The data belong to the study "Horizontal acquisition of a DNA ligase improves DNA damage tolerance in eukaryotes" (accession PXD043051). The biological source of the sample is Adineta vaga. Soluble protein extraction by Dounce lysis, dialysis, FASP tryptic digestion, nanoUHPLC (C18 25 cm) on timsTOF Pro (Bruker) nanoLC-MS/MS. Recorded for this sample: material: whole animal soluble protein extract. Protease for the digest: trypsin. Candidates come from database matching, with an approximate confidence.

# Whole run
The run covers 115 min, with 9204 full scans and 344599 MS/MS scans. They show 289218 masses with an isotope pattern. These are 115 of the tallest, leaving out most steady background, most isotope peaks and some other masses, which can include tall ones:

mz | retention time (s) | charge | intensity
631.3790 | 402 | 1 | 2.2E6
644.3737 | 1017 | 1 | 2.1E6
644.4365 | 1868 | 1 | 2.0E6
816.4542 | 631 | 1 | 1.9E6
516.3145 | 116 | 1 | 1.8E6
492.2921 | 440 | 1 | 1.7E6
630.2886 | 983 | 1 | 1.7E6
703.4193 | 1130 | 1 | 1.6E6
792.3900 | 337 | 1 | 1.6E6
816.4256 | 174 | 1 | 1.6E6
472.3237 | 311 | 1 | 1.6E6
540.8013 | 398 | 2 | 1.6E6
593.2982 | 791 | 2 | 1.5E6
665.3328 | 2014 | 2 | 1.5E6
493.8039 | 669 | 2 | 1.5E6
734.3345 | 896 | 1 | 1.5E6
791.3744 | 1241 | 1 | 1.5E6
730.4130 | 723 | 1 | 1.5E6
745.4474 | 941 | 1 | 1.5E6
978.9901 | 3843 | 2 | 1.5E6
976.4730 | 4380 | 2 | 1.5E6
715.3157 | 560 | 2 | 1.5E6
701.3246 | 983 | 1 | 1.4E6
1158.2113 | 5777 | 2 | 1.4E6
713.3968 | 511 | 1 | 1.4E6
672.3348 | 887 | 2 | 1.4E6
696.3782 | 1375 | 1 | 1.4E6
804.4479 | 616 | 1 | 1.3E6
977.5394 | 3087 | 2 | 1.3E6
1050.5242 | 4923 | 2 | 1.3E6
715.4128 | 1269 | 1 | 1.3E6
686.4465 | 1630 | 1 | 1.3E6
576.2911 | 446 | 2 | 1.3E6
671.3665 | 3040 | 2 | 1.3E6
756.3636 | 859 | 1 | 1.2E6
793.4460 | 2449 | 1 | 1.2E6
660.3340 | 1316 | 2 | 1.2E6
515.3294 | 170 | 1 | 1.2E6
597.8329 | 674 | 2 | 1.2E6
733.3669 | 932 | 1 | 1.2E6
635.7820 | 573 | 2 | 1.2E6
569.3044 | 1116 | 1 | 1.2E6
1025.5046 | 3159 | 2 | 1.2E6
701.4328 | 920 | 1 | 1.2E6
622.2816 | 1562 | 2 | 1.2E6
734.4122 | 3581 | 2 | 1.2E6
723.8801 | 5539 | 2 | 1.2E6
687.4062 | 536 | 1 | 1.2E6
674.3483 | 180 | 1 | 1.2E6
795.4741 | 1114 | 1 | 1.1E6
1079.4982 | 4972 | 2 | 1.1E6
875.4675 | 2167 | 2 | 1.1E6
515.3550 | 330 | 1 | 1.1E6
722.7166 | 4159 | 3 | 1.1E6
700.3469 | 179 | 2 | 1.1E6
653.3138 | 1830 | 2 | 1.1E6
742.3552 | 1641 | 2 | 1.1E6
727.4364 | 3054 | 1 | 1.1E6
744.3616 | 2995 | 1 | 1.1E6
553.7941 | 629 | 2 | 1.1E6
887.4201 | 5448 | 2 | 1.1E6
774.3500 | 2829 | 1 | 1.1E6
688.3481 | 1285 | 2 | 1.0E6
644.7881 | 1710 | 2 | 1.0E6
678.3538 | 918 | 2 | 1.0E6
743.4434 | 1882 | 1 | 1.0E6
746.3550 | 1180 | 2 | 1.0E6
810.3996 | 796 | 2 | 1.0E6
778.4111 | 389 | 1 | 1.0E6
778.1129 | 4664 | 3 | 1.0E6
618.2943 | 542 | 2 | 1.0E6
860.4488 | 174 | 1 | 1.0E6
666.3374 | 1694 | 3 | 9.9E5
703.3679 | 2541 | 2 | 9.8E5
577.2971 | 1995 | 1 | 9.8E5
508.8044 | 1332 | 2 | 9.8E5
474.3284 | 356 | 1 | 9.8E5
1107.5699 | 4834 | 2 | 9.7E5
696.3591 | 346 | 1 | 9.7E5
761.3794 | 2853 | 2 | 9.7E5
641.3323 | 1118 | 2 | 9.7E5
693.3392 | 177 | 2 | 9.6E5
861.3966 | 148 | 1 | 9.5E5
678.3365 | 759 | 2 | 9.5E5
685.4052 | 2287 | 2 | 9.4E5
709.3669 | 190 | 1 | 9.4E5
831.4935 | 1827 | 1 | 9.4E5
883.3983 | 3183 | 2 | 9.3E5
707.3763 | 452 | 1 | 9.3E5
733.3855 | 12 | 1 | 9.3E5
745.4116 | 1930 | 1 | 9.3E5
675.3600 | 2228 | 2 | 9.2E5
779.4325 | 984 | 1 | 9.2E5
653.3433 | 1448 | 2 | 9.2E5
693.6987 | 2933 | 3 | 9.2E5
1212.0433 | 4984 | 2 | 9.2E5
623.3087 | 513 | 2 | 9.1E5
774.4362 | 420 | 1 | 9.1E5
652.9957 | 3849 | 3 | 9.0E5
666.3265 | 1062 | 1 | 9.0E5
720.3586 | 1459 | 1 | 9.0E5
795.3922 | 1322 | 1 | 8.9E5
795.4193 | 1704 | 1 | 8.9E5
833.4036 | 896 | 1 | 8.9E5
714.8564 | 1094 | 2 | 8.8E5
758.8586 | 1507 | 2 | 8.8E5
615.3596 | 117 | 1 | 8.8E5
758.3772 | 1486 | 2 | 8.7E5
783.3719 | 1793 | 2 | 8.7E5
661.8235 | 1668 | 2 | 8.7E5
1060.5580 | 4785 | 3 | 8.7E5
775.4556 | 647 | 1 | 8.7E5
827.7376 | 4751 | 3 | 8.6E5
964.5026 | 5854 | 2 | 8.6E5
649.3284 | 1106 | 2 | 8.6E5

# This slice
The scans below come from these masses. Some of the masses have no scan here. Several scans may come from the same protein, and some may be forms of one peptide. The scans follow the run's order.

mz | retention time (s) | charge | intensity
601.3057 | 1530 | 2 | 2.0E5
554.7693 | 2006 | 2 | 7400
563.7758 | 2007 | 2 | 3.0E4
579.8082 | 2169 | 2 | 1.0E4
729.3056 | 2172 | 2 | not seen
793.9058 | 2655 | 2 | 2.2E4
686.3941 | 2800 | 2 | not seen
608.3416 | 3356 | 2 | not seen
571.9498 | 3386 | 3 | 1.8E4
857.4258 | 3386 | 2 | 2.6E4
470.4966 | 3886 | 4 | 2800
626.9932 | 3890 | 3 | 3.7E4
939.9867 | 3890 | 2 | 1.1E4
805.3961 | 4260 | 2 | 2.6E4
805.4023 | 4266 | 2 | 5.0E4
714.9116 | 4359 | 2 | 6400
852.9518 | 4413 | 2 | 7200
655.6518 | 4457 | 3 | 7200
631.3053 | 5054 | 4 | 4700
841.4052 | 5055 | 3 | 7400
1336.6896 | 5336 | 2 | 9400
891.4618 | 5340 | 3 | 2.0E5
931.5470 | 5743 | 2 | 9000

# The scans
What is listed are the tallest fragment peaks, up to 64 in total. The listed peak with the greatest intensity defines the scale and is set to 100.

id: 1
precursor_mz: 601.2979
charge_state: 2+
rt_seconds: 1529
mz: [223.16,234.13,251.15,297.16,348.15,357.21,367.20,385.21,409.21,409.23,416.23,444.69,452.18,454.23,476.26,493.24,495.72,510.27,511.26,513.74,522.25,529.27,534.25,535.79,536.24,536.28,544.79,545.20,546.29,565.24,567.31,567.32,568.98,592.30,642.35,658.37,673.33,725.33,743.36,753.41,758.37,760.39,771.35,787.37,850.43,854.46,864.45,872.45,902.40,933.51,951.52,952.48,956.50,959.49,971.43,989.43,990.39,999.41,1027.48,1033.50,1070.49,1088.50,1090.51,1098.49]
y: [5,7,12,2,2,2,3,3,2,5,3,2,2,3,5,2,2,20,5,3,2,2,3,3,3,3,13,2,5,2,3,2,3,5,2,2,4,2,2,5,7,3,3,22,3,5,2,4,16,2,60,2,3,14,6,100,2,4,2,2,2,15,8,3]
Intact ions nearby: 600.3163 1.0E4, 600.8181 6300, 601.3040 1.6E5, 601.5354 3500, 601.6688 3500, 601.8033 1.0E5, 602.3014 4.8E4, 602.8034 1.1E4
Identified fragments: y3+ (409.23); y4+ (510.27); y5+ (673.33); y6+ (787.37); y7+ (902.40); y8+ (989.43); y9+ (1088.50); b5+ (529.27); b9+ (1027.48); y4-NH3+ (493.24); y8-H2O+ (971.43); y9-H2O+ (1070.49); y9-NH3++ (536.24); b5-H2O+ (511.26); p-H2O++ (592.30)
Rank 1: IVSDNYTYAR
Chance of being right: 0.99
Protein: a variant or close relative of Nucleolar protein 56 (EDS130_LOCUS5960, A0A813UGU8, Adineta ricciae)
Looks chimeric with: IHPTSVISGYK, 2+, precursor 601.33. Ions: b2+ (251.15); y3+ (367.20); y7+ (753.41); y8+ (854.46); y9+ (951.52)

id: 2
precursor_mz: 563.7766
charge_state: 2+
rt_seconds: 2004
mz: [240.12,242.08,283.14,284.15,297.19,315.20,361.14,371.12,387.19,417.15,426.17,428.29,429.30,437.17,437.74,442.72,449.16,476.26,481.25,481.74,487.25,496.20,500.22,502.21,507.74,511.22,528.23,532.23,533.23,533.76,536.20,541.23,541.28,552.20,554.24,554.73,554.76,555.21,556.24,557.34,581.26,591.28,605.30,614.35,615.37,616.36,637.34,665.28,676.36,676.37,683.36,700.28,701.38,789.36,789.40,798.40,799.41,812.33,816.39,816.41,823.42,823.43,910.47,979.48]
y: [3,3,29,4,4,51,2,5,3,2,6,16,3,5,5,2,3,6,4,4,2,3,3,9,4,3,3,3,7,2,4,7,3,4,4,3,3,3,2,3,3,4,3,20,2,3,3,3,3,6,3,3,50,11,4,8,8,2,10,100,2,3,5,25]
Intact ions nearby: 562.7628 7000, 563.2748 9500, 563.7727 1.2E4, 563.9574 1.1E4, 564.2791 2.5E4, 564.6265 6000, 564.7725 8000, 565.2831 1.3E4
Identified fragments: y3+ (315.20); y4+ (428.29); y5+ (557.34); y6+ (614.35); y7+ (701.38); y8+ (816.41); y9+ (979.48); b3+ (426.17); y3-H2O+ (297.19); y8-H2O+ (798.40); a2+ (283.14); internal SGEL (387.19); y8-H2O+ iso1 (799.41)
Rank 1: FYDSGELPAK
Chance of being right: 0.99
Protein: a variant or close relative of Nucleolar protein 56 (EDS130_LOCUS5960, A0A813UGU8, Adineta ricciae)

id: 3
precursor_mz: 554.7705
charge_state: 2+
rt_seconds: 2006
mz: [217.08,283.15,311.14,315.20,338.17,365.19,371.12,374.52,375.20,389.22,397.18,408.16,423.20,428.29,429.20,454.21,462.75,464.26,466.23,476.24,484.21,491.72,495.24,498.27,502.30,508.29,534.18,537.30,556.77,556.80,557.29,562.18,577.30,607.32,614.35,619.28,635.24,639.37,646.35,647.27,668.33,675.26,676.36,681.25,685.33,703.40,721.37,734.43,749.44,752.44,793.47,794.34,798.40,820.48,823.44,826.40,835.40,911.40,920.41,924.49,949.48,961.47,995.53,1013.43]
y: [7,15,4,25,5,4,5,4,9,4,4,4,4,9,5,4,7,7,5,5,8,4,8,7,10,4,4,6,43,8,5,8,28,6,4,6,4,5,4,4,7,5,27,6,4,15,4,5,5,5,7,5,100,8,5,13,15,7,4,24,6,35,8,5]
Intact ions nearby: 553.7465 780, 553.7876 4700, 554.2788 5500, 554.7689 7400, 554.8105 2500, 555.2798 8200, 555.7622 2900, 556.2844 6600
Against scan 2, the neutral mass is about 18.01 Da lighter. Recurring here: that scan's y3+, y4+ and y6+. Moved by the same mass: that scan's b3+ to 408.16, y8+ to 798.40, y9+ to 961.47.
Identified fragments: y3+ (315.20); y4+ (428.29); y6+ (614.35); y8+ (798.40); y9+ (961.47); b2+ (311.14); b3+ (408.16); b6+ (681.25); b7+ (794.34); a2+ (283.15)
Rank 1: FYD(-18.01)SGELPAK
Chance of being right: 0.60
Next best: FYDS(-18.01)GELPAK, probability 0.25
The peaks do not settle the modification site.
Protein: a variant or close relative of Nucleolar protein 56 (EDS130_LOCUS5960, A0A813UGU8, Adineta ricciae)

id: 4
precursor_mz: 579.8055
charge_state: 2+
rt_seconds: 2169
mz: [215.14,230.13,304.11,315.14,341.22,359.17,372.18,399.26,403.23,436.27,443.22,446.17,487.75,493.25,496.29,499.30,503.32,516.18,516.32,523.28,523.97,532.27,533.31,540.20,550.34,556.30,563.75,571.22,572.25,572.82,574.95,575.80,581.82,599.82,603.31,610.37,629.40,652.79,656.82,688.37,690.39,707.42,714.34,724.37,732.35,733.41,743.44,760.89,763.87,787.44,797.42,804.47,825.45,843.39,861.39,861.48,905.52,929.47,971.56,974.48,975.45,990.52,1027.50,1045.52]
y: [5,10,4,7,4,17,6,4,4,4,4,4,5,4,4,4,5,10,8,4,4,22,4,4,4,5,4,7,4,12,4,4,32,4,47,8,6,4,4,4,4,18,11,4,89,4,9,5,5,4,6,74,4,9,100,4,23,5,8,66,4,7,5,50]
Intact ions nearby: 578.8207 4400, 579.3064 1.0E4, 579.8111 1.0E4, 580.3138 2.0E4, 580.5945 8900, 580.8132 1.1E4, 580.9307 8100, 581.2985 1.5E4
Identified fragments: y3+ (403.23); y4+ (532.27); y5+ (603.31); y6+ (732.35); y7+ (861.39); y8+ (974.48); y8++ (487.75); y9+ (1045.52); b5+ (556.30); y6-H2O+ (714.34); y7-H2O+ (843.39); y9-H2O+ (1027.50); internal LEE (372.18); internal ALEE (443.22)
Rank 1: IALEEAEVER
Chance of being right: 0.99
Protein: a variant or close relative of Nucleolar protein 56 (EDS130_LOCUS5960, A0A813UGU8, Adineta ricciae)

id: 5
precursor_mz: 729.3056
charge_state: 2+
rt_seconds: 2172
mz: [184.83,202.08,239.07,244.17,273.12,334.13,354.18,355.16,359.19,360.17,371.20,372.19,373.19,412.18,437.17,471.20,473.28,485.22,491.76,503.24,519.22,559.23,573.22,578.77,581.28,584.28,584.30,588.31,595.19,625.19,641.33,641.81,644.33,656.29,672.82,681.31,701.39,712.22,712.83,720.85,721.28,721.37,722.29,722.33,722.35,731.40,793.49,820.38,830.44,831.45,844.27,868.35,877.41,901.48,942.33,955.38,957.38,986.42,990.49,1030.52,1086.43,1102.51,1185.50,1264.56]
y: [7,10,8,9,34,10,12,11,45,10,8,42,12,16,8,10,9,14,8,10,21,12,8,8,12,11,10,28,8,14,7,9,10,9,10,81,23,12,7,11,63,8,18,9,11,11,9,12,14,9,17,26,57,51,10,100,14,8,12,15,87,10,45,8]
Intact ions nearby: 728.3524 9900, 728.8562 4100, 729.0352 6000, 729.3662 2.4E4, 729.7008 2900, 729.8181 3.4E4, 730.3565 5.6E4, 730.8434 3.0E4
Identified fragments: y2+ (244.17); y3+ (359.19); y4+ (519.22); y6+ (721.28); y7+ (868.35); y8+ (955.38); y9+ (1086.43); y10+ (1185.50); b2+ (202.08); b3+ (273.12); b4+ (372.19); b5+ (503.24); b4-H2O+ (354.18); b4-NH3+ (355.16); b5-H2O+ (485.22); b6-NH3+ (573.22)
Rank 1: NSAVMSFSDC(+57.02)DPK
Chance of being right: 0.99
Protein: Uncharacterized protein (IZO911_LOCUS42914, A0A815QD73, Adineta steineri)

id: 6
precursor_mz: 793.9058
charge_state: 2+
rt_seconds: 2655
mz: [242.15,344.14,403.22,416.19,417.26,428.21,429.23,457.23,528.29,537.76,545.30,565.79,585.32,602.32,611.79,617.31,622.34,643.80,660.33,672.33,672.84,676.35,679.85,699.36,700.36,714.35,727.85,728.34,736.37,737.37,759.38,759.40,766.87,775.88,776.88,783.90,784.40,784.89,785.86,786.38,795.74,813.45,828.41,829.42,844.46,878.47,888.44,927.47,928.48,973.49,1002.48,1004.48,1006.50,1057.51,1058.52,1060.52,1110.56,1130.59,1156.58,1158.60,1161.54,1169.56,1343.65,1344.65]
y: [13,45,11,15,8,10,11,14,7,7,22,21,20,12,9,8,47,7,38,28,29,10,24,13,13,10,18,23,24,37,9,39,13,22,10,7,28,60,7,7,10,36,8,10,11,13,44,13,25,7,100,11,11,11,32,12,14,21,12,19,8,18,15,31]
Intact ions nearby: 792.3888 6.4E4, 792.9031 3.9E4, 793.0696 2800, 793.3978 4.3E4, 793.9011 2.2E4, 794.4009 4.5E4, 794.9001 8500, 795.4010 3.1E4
Identified fragments: y4+ (545.30); y5+ (660.33); y6+ (759.40); y7+ (888.44); y8+ (1002.48); y9+ (1130.59); y9++ (565.79); y10++ (622.34); y11++ (679.85); y12++ (737.37); b3+ (344.14); b4+ (457.23); b5+ (585.32); b6+ (699.36); b7+ (828.41); b8+ (927.47); a4+ (429.23); p-H2O++ (784.89); internal LQ (242.15)
Rank 1: IDDLKNEVDELQR
Chance of being right: 0.99
Protein: Uncharacterized protein (IZO911_LOCUS42914, A0A815QD73, Adineta steineri)

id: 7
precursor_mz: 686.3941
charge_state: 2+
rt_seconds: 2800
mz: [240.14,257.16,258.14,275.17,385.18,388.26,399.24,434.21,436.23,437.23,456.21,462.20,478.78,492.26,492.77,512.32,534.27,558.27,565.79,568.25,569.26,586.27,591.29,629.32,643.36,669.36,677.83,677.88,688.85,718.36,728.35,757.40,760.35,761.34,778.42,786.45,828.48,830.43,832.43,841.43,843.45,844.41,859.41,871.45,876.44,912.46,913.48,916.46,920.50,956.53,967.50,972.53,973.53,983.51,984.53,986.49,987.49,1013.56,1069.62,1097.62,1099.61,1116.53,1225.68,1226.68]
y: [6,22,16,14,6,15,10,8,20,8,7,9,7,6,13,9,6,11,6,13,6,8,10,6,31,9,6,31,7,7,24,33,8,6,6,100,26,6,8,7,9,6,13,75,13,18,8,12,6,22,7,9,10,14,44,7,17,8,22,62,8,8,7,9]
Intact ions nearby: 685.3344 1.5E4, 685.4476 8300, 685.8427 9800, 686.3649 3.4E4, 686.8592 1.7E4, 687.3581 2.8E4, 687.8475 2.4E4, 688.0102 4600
Identified fragments: y2+ (275.17); y3+ (388.26); b3+ (399.24); b4+ (512.32); b5+ (643.36); b6+ (757.40); b7+ (871.45); b7++ (436.23); b8+ (984.53); b8++ (492.77); b9+ (1097.62); b10+ (1225.68); y2-H2O+ (257.16); y2-NH3+ (258.14); y8-NH3+ (956.53); b8-NH3+ (967.50); a7+ (843.45); a9+ (1069.62); p-NH3++ (677.88); b10+ iso1 (1226.68)
Rank 1: RLELMNNLIQK
Chance of being right: 0.99
Protein: CARD domain-containing protein (OKA104_LOCUS23686, A0A819H853, Adineta steineri)

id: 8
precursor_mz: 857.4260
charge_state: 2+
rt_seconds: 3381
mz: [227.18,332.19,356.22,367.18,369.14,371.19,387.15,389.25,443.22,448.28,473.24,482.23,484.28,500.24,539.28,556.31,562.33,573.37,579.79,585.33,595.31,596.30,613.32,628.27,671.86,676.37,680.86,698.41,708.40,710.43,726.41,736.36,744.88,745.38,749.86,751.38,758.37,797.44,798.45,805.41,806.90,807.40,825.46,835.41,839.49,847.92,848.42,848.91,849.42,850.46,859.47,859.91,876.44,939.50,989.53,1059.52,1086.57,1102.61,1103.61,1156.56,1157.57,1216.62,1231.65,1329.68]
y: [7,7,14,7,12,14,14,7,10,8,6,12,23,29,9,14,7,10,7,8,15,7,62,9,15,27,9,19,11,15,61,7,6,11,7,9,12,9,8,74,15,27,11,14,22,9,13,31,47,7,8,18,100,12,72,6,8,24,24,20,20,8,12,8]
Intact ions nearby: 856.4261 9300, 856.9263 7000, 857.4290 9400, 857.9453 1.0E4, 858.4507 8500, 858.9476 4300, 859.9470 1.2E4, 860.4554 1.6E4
Identified fragments: y3+ (389.25); y5+ (573.37); y6+ (710.43); y7+ (825.46); y8+ (939.50); y9+ (1086.57); y12++ (758.37); y13++ (806.90); b5+ (628.27); y12-NH3++ (749.86); b3-H2O+ (367.18); p-H2O++ (848.42); p-NH3++ (848.91); y13++ iso1 (807.40)
Rank 1: TPWNEFNDHLATIR
Chance of being right: 0.90
Protein: C2H2-type domain-containing protein (EDS130_LOCUS27595, A0A814ZMB2, Adineta ricciae)

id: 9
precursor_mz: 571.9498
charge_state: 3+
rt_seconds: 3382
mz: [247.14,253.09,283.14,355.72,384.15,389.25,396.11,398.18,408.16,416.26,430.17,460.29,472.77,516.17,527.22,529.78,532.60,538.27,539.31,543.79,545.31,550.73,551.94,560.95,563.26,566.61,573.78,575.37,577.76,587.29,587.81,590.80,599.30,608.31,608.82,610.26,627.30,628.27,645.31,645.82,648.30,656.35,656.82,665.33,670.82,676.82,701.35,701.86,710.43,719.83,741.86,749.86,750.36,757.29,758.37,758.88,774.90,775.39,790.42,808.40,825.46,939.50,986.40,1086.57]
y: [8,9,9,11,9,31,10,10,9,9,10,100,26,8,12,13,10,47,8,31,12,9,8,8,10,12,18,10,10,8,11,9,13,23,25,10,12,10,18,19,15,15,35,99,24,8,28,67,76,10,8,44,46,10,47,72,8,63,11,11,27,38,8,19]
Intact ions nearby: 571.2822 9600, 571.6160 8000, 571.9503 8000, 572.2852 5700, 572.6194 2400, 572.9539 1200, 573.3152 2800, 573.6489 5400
The same neutral mass as scan 8, at another charge and at about the same time. Shared peaks include that scan's b5+, y3+, y6+, y7+, y8+, y9+ and y12++.
Identified fragments: y3+ (389.25); y4+ (460.29); y6+ (710.43); y6++ (355.72); y7+ (825.46); y8+ (939.50); y9+ (1086.57); y9++ (543.79); y10++ (608.31); y11++ (665.33); y12++ (758.37); y13+++ (538.27); b5+ (628.27); y10-H2O++ (599.30); y11-NH3++ (656.82); y12-NH3++ (749.86); b5-H2O+ (610.26); b8-H2O+ (986.40); internal DH (253.09); internal WNE (430.17); internal PWNE (527.22); y10++ iso1 (608.82); y12-NH3++ iso1 (750.36); y12++ iso1 (758.88)
Rank 1: TPWNEFNDHLATIR
Chance of being right: 0.99
Protein: C2H2-type domain-containing protein (EDS130_LOCUS27595, A0A814ZMB2, Adineta ricciae)

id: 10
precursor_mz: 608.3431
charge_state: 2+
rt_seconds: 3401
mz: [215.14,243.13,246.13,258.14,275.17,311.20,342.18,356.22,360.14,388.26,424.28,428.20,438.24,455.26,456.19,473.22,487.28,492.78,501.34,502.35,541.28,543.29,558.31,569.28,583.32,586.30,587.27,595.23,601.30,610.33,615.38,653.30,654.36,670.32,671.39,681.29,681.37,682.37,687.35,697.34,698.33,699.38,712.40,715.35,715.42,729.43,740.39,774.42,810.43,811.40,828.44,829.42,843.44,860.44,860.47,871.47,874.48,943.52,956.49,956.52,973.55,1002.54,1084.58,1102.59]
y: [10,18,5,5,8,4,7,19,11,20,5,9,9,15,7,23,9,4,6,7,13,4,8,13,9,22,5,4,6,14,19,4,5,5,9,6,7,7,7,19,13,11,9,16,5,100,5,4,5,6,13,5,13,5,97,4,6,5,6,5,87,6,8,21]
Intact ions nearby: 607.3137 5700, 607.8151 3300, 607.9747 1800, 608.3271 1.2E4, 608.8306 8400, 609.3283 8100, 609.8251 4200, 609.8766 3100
Against scan 7, this peptide measures about 156.10 Da lighter. Recurring here: that scan's y2+ and y3+. Shifted by that mass: scan 7's b3+ to 243.13 (b2+ here), b6+ to 601.30 (b5+ here), b7+ to 715.35 (b6+ here), b8+ to 828.44 (b7+ here).
Identified fragments: y2+ (275.17); y3+ (388.26); y4+ (501.34); y5+ (615.38); y6+ (729.43); y7+ (860.47); y8+ (973.55); y8++ (487.28); y9+ (1102.59); b2+ (243.13); b5+ (601.30); b6+ (715.35); b7+ (828.44); y6-NH3+ (712.40); y7-NH3+ (843.44); y8-NH3+ (956.52); y9-H2O+ (1084.58); y9-NH3++ (543.29); b6-H2O+ (697.34); b6-NH3+ (698.33); b7-H2O+ (810.43); b7-NH3+ (811.40); a2+ (215.14); a6+ (687.35); internal NNL (342.18); internal NNLI (455.26); internal LMNN (473.22)
Rank 1: LELMNNLIQK
Chance of being right: 0.99
Protein: CARD domain-containing protein (OKA104_LOCUS23686, A0A819H853, Adineta steineri)

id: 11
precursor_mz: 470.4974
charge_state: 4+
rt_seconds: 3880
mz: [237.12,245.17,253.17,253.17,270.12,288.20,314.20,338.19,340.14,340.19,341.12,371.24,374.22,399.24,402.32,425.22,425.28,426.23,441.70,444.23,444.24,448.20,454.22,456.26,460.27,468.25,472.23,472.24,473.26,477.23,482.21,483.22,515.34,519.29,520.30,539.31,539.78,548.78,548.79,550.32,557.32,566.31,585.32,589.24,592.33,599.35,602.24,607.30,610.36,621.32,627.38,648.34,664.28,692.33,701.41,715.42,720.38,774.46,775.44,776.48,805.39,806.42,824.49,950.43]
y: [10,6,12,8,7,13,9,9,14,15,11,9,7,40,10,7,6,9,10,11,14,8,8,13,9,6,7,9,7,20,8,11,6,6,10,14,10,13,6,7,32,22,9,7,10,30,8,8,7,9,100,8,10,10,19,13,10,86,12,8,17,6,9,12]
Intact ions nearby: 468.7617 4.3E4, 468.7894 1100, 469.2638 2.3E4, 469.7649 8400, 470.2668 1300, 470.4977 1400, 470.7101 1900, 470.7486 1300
Identified fragments: y2+ (288.20); y5+ (627.38); y5++ (314.20); y6+ (774.46); y7++ (456.26); y9++ (566.31); b3+ (399.24); b4+ (585.32); b6+ (805.39); y5-NH3+ (610.36); b2-NH3+ (253.17); a3+ (371.24); a4+ (557.32); internal PEL (340.19); internal YHF (448.20)
Rank 1: IREWYGYHFPELIR
Chance of being right: 0.99
Protein: a variant or close relative of Nucleolar protein 56 (EDS130_LOCUS5960, A0A813UGU8, Adineta ricciae)

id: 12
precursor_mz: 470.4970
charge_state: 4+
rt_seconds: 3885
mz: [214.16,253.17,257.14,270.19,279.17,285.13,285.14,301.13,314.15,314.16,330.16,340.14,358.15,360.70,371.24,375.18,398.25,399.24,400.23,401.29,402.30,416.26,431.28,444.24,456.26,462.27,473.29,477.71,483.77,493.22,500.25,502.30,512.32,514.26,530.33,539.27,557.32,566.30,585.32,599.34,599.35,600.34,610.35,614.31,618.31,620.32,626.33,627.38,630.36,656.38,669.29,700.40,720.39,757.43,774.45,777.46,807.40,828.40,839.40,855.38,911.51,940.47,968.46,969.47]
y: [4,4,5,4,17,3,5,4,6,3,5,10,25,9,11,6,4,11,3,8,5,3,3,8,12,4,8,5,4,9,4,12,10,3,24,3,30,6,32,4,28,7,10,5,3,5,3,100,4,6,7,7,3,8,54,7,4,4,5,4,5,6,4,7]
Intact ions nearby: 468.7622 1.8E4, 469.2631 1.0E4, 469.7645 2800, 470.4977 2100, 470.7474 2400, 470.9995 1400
The same precursor as scan 11 and at about the same time. Shared peaks include scan 11's b3+, b4+, y5+, y6+, y7++ and y9++.
Identified fragments: y3+ (401.29); y4+ (530.33); y5+ (627.38); y6+ (774.45); y7+ (911.51); y7++ (456.26); y9++ (566.30); b2+ (270.19); b3+ (399.24); b4+ (585.32); b7+ (968.46); y4-H2O+ (512.32); y5-NH3+ (610.35); y6-NH3+ (757.43); b2-NH3+ (253.17); a3+ (371.24); a4+ (557.32); a7+ (940.47); internal HF-CO (257.14); internal HF (285.14); internal YH (301.13); internal GYH (358.15)
Rank 1: IREWYGYHFPELIR
Chance of being right: 0.99
Protein: a variant or close relative of Nucleolar protein 56 (EDS130_LOCUS5960, A0A813UGU8, Adineta ricciae)

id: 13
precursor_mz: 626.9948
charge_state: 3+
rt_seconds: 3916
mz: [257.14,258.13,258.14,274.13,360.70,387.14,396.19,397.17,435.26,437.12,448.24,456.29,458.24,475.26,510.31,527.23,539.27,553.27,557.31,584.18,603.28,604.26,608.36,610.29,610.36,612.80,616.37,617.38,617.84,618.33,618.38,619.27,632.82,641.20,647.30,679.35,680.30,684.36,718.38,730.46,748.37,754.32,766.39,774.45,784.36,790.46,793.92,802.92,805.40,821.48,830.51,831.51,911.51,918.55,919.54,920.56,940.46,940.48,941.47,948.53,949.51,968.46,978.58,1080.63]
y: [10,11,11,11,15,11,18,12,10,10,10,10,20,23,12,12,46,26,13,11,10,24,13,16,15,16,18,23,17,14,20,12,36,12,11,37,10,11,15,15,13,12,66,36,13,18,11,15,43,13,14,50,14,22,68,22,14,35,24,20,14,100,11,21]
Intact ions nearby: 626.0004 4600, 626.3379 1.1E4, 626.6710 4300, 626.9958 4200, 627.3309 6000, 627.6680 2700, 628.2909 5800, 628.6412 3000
The same neutral mass as scan 12, at another charge. The peaks in common include that scan's b7+, y6+ and y7+.
Identified fragments: y6+ (774.45); y7+ (911.51); b5+ (748.37); b6+ (805.40); b7+ (968.46); b8++ (553.27); y5-NH3+ (610.36)
Rank 1: IREWYGYHFPELIR
Chance of being right: 0.90
Protein: a variant or close relative of Nucleolar protein 56 (EDS130_LOCUS5960, A0A813UGU8, Adineta ricciae)

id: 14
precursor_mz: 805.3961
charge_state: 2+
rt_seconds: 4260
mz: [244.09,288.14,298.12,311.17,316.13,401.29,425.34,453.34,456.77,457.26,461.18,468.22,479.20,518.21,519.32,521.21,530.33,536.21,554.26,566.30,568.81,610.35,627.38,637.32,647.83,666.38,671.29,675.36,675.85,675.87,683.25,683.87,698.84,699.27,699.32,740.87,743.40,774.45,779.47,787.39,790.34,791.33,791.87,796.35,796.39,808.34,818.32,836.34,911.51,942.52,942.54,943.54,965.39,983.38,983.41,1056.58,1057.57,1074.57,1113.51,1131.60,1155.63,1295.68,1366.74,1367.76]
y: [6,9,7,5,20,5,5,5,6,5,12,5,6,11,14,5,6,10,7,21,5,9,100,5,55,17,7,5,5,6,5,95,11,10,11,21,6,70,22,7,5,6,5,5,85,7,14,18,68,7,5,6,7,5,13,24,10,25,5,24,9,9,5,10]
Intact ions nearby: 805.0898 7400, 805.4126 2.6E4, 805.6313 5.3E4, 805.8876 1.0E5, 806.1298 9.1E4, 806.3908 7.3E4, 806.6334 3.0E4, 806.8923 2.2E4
Relative to scan 12, this peptide measures about 269.18 Da lighter. Shared peaks include scan 12's y3+, y4+, y5+, y6+, y7+ and y9++. Moved by the same mass: that scan's b4+ to 316.13 (b2+ here), b7+ to 699.27 (b5+ here).
Identified fragments: y3+ (401.29); y4+ (530.33); y5+ (627.38); y6+ (774.45); y7+ (911.51); y8+ (1074.57); y9+ (1131.60); y9++ (566.30); y10++ (647.83); y11++ (740.87); b2+ (316.13); b3+ (479.20); b4+ (536.21); b5+ (699.27); b6+ (836.34); b7+ (983.41); y5-NH3+ (610.35); b3-H2O+ (461.18); b4-H2O+ (518.21); b6-H2O+ (818.32); b7-H2O+ (965.39); a2+ (288.14); a5+ (671.29); a6+ (808.34); p-H2O++ (796.39); internal YGYH (521.21)
Rank 1: EWYGYHFPELIR
Chance of being right: 0.99
Protein: a variant or close relative of Nucleolar protein 56 (EDS130_LOCUS5960, A0A813UGU8, Adineta ricciae)

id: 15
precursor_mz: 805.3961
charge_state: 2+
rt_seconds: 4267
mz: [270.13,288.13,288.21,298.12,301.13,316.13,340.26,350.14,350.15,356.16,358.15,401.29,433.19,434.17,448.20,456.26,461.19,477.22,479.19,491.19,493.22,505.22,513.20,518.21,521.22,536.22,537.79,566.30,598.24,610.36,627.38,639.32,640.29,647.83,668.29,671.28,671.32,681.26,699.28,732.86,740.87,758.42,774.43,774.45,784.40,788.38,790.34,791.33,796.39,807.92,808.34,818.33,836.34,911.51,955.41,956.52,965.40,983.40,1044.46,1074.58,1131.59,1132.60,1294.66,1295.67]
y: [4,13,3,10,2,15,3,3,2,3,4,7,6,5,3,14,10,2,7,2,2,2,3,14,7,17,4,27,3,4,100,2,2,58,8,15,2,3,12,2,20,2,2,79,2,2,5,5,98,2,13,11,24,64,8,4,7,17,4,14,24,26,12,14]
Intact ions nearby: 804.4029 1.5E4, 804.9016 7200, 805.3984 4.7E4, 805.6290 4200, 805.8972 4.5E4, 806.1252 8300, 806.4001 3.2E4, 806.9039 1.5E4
Same precursor as scan 14 and at about the same time. Recurring here: that scan's y5+, y6+, y7+, y8+, y9+, y9++, y10++ and y11++.
Identified fragments: y2+ (288.21); y3+ (401.29); y5+ (627.38); y6+ (774.45); y7+ (911.51); y7++ (456.26); y8+ (1074.58); y8++ (537.79); y9+ (1131.59); y9++ (566.30); y10+ (1294.66); y10++ (647.83); y11++ (740.87); b2+ (316.13); b3+ (479.19); b4+ (536.22); b5+ (699.28); b6+ (836.34); b7+ (983.40); y5-NH3+ (610.36); y10-NH3++ (639.32); b2-H2O+ (298.12); b3-H2O+ (461.19); b4-H2O+ (518.21); b5-H2O+ (681.26); b6-H2O+ (818.33); b7-H2O+ (965.40); a2+ (288.13); a5+ (671.28); a6+ (808.34); a7+ (955.41); p-H2O++ (796.39); internal YH (301.13); internal WY (350.15); internal GYH (358.15); internal YHF (448.20); internal GYHF (505.22); internal YGYH (521.22); y9+ iso1 (1132.60); y10+ iso1 (1295.67)
Rank 1: EWYGYHFPELIR
Chance of being right: 0.99
Protein: a variant or close relative of Nucleolar protein 56 (EDS130_LOCUS5960, A0A813UGU8, Adineta ricciae)

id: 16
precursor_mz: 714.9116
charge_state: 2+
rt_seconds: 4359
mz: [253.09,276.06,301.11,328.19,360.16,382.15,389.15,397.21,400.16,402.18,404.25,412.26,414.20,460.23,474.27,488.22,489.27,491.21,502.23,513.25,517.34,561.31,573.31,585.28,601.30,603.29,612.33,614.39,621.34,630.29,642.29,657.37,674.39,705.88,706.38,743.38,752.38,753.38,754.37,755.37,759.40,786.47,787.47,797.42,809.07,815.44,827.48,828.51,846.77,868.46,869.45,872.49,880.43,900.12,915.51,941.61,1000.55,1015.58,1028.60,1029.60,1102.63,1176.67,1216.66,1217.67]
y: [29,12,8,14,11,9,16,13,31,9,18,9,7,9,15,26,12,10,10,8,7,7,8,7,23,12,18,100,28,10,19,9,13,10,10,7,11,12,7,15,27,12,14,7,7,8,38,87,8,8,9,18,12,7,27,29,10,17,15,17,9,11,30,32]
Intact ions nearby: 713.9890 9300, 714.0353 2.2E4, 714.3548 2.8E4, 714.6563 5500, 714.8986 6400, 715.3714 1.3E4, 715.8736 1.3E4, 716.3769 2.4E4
Identified fragments: y4+ (404.25); y5+ (517.34); y6+ (614.39); y8+ (828.51); y9+ (941.61); y11+ (1216.66); b3+ (328.19); b4+ (488.22); b5+ (601.30); b7+ (815.44); b7-H2O+ (797.42); a5+ (573.31); internal DC(+57.02)L (389.15); internal DC(+57.02)LL (502.23); y11+ iso1 (1217.67)
Rank 1: LVDC(+57.02)LLTPISIGK
Chance of being right: 0.99
Protein: CARD domain-containing protein (OKA104_LOCUS23686, A0A819H853, Adineta steineri)
Looks chimeric with: DHFLEIIANDIK, 2+, precursor 714.38. Ions: b2+ (253.09); b3+ (400.16); y4+ (489.27); b4+ (513.25); b5+ (642.29); b6+ (755.37); y7+ (786.47); b7+ (868.46); y8+ (915.51); y9+ (1028.60)

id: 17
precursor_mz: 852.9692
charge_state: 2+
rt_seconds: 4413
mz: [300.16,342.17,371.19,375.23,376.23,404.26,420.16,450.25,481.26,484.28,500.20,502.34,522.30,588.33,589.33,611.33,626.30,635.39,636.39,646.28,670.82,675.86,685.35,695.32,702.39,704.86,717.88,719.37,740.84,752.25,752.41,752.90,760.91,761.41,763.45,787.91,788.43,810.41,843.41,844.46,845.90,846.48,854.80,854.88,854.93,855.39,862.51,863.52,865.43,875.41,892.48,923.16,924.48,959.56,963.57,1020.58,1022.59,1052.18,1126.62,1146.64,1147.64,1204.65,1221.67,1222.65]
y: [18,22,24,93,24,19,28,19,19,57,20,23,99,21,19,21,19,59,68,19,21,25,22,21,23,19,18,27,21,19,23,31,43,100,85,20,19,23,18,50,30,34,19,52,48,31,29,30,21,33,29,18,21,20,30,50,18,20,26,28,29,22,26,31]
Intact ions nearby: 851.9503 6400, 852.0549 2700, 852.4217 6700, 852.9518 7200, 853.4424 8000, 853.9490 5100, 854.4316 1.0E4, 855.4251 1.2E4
Identified fragments: y3+ (375.23); y4+ (522.30); y5+ (635.39); y6+ (763.45); y7+ (862.51); y8+ (963.57); y9+ (1020.58); y11+ (1221.67); y11++ (611.33); y12++ (675.86); y14++ (760.91); b5+ (484.28); b7+ (685.35); b9+ (843.41); y11-NH3+ (1204.65); y15-NH3++ (787.91); b10-H2O+ (924.48); p-NH3++ (844.46); internal IGE (300.16); internal AIGE (371.19); y7+ iso1 (863.52)
Rank 1: IAIGESNGTVQLFTVR
Chance of being right: 0.99
Protein: Uncharacterized protein (IZO911_LOCUS42914, A0A815QD73, Adineta steineri)

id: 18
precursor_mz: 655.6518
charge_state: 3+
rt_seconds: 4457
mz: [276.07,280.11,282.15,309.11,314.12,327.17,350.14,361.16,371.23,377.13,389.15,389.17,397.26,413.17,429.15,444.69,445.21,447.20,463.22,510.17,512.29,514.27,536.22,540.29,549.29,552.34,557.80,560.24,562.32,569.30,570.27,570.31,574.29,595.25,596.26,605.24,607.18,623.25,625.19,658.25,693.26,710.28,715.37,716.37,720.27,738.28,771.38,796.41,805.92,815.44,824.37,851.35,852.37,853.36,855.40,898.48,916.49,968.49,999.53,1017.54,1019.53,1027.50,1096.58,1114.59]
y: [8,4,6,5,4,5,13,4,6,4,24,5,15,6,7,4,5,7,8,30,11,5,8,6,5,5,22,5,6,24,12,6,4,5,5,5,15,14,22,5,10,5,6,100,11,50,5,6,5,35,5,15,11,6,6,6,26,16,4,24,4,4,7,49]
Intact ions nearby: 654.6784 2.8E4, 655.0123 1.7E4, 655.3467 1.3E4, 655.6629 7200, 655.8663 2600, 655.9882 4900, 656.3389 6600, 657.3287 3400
Identified fragments: none made
Rank 1: unknown

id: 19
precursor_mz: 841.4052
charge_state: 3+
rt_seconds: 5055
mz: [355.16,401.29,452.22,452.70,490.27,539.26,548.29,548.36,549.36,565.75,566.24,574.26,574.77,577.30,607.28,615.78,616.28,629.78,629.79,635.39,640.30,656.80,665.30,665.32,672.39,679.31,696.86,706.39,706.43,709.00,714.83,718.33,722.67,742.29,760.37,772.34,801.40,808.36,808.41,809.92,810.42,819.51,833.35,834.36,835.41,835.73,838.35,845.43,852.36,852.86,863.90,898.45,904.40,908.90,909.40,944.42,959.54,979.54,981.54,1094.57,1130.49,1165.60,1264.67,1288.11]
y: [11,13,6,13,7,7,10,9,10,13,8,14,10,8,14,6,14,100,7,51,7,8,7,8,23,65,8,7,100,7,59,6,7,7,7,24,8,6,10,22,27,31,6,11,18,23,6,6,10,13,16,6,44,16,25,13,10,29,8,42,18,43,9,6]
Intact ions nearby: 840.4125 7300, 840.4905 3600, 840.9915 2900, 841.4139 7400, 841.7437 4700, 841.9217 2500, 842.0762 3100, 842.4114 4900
Identified fragments: y9+ (1094.57); y10+ (1165.60); y11+ (1264.67); y12++ (696.86); y14++ (809.92); y15++ (845.43); b5+ (452.22); b7+ (718.33); b8+ (833.35); b9+ (904.40); b9++ (452.70); b11+ (1130.49); b11++ (565.75); b12++ (629.78); b13++ (679.31); b14++ (714.83); y14-NH3++ (801.40); p-H2O+++ (835.41); p-NH3+++ (835.73); internal PEQ (355.16); y14++ iso1 (810.42)
Rank 1: SGHAVHEDAPEQVAEC(+57.02)IASFLVR
Chance of being right: 0.90
Protein: Protein phosphatase methylesterase 1 (EDS130_LOCUS22902, A0A814T3J4, Adineta ricciae)

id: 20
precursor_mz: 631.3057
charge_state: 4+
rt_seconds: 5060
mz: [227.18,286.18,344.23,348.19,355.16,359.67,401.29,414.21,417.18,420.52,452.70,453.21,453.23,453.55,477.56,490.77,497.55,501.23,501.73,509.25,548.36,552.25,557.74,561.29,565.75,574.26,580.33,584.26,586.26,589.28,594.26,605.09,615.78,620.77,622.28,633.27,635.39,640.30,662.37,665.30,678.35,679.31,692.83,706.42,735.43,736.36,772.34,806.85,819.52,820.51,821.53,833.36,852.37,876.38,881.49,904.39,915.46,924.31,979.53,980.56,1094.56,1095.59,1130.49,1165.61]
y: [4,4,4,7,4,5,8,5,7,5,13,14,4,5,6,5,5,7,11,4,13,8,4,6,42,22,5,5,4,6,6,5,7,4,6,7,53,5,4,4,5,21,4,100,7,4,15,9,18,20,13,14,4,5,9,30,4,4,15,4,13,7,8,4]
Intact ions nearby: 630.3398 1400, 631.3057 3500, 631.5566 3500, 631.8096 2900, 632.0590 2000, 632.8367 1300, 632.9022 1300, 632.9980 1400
Same neutral mass as scan 19, at another charge and at about the same time. Shared peaks include that scan's b8+, b9+, b9++, b11+, b11++, b13++, y9+ and y10+.
Identified fragments: y9+ (1094.56); y10+ (1165.61); b6+ (589.28); b7++ (359.67); b8+ (833.36); b8++ (417.18); b9+ (904.39); b9++ (452.70); b10++ (501.23); b11+ (1130.49); b11++ (565.75); b13++ (679.31); b13+++ (453.21); b12-H2O++ (620.77); a6+ (561.29); internal PEQ (355.16)
Rank 1: SGHAVHEDAPEQVAEC(+57.02)IASFLVR
Chance of being right: 0.90
Protein: Protein phosphatase methylesterase 1 (EDS130_LOCUS22902, A0A814T3J4, Adineta ricciae)

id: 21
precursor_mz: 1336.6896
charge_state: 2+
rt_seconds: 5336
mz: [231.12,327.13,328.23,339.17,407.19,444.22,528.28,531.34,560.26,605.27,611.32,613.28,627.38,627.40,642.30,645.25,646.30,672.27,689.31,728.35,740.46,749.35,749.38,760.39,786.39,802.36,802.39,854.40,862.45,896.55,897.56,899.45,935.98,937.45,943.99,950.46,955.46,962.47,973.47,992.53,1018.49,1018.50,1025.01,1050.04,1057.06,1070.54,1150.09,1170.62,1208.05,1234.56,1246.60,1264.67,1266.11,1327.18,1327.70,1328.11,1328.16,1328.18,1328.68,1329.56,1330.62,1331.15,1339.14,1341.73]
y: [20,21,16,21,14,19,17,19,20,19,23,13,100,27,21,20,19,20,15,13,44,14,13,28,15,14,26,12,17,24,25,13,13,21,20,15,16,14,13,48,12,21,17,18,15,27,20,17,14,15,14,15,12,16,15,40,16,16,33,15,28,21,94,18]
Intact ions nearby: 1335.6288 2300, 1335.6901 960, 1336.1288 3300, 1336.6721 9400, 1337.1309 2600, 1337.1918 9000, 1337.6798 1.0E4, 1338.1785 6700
Identified fragments: none made
Rank 1: no confident match

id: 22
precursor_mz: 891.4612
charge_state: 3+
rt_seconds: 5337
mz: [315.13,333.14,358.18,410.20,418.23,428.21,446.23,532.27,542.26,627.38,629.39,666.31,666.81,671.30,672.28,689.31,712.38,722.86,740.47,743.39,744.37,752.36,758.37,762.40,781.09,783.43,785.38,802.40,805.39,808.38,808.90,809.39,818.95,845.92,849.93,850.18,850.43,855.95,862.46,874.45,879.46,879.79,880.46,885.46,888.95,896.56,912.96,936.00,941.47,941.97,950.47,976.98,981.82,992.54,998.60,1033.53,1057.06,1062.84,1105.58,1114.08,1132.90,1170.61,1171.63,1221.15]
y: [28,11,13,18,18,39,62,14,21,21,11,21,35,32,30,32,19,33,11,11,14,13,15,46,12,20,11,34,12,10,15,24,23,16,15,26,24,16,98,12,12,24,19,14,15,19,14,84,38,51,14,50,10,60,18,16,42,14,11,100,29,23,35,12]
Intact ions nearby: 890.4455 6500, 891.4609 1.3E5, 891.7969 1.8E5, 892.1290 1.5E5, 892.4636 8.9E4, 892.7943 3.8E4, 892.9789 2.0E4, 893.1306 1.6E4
Identified fragments: none made
Rank 1: unknown

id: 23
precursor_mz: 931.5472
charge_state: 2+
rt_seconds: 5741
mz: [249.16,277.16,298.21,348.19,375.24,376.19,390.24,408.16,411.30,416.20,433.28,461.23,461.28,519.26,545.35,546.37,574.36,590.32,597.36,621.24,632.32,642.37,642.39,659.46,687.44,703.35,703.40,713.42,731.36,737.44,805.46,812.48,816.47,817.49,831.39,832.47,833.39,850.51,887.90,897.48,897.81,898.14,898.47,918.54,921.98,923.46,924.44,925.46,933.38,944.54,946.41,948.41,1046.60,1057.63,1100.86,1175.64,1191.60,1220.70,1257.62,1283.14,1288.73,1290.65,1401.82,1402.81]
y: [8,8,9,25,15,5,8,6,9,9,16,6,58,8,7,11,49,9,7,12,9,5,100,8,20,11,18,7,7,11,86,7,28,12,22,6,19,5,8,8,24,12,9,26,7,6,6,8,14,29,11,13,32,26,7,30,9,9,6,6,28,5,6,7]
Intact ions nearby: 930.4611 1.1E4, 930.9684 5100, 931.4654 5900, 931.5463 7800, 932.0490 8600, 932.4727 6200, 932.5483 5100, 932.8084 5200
Identified fragments: y3+ (375.24); y5+ (545.35); y6+ (642.39); y7+ (805.46); y8+ (918.54); y9+ (1046.60); y10+ (1175.64); y11+ (1288.73); y12+ (1401.82); b2+ (277.16); b3+ (348.19); b4+ (461.28); b5+ (574.36); b6+ (687.44); b8+ (944.54); b9+ (1057.63); b10+ (1220.70); a2+ (249.16); a4+ (433.28); a5+ (546.37); internal IAL (298.21); internal IALI (411.30); y12+ iso1 (1402.81)
Rank 1: YIALILEQLYPAVSLR
Chance of being right: 0.99
Protein: C2H2-type domain-containing protein (EDS130_LOCUS27595, A0A814ZMB2, Adineta ricciae)

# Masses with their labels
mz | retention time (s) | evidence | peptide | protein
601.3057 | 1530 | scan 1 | IVSDNYTYAR | a variant or close relative of Nucleolar protein 56 (A0A813UGU8)
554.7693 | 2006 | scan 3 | FYD(-18.01)SGELPAK (site uncertain) | a variant or close relative of Nucleolar protein 56 (A0A813UGU8)
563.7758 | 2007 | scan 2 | FYDSGELPAK | a variant or close relative of Nucleolar protein 56 (A0A813UGU8)
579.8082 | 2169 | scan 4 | IALEEAEVER | a variant or close relative of Nucleolar protein 56 (A0A813UGU8)
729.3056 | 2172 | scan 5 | NSAVMSFSDC(+57.02)DPK | Uncharacterized protein (A0A815QD73)
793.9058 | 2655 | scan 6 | IDDLKNEVDELQR | Uncharacterized protein (A0A815QD73)
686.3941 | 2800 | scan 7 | RLELMNNLIQK | CARD domain-containing protein (A0A819H853)
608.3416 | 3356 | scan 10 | LELMNNLIQK | CARD domain-containing protein (A0A819H853)
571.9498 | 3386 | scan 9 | TPWNEFNDHLATIR | C2H2-type domain-containing protein (A0A814ZMB2)
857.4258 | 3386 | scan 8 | TPWNEFNDHLATIR | C2H2-type domain-containing protein (A0A814ZMB2)
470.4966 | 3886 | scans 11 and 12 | IREWYGYHFPELIR | a variant or close relative of Nucleolar protein 56 (A0A813UGU8)
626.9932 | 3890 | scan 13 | IREWYGYHFPELIR | a variant or close relative of Nucleolar protein 56 (A0A813UGU8)
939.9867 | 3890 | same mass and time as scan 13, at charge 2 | IREWYGYHFPELIR | a variant or close relative of Nucleolar protein 56 (A0A813UGU8)
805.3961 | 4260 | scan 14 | EWYGYHFPELIR | a variant or close relative of Nucleolar protein 56 (A0A813UGU8)
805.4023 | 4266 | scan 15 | EWYGYHFPELIR | a variant or close relative of Nucleolar protein 56 (A0A813UGU8)
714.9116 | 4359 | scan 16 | LVDC(+57.02)LLTPISIGK | CARD domain-containing protein (A0A819H853)
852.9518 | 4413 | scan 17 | IAIGESNGTVQLFTVR | Uncharacterized protein (A0A815QD73)
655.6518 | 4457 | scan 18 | no label | -
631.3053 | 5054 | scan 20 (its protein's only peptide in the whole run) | SGHAVHEDAPEQVAEC(+57.02)IASFLVR | Protein phosphatase methylesterase 1 (A0A814T3J4) (rests on one peptide)
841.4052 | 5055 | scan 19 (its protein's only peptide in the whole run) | SGHAVHEDAPEQVAEC(+57.02)IASFLVR | Protein phosphatase methylesterase 1 (A0A814T3J4) (rests on one peptide)
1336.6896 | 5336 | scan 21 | no label | -
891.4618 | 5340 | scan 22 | no label | -
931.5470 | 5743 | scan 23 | YIALILEQLYPAVSLR | C2H2-type domain-containing protein (A0A814ZMB2)

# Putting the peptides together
- Scans 1, 2, 3, 4, 11, 12, 13, 14 and 15: 5 peptides of Nucleolar protein 56 (EDS130_LOCUS5960, A0A813UGU8, Adineta ricciae) or of its close relatives.
- Scans 5, 6 and 17: 3 peptides of Uncharacterized protein (IZO911_LOCUS42914, A0A815QD73, Adineta steineri). These scans cover residues 14-29, 364-376 and 446-458 of its 1082 residues.
- Scans 7, 10 and 16: 3 peptides of CARD domain-containing protein (OKA104_LOCUS23686, A0A819H853, Adineta steineri). These scans cover residues 59-71 and 236-246 of its 832 residues.
- Scans 8, 9 and 23: 2 peptides of C2H2-type domain-containing protein (EDS130_LOCUS27595, A0A814ZMB2, Adineta ricciae). These scans cover residues 187-202 and 368-381 of its 956 residues.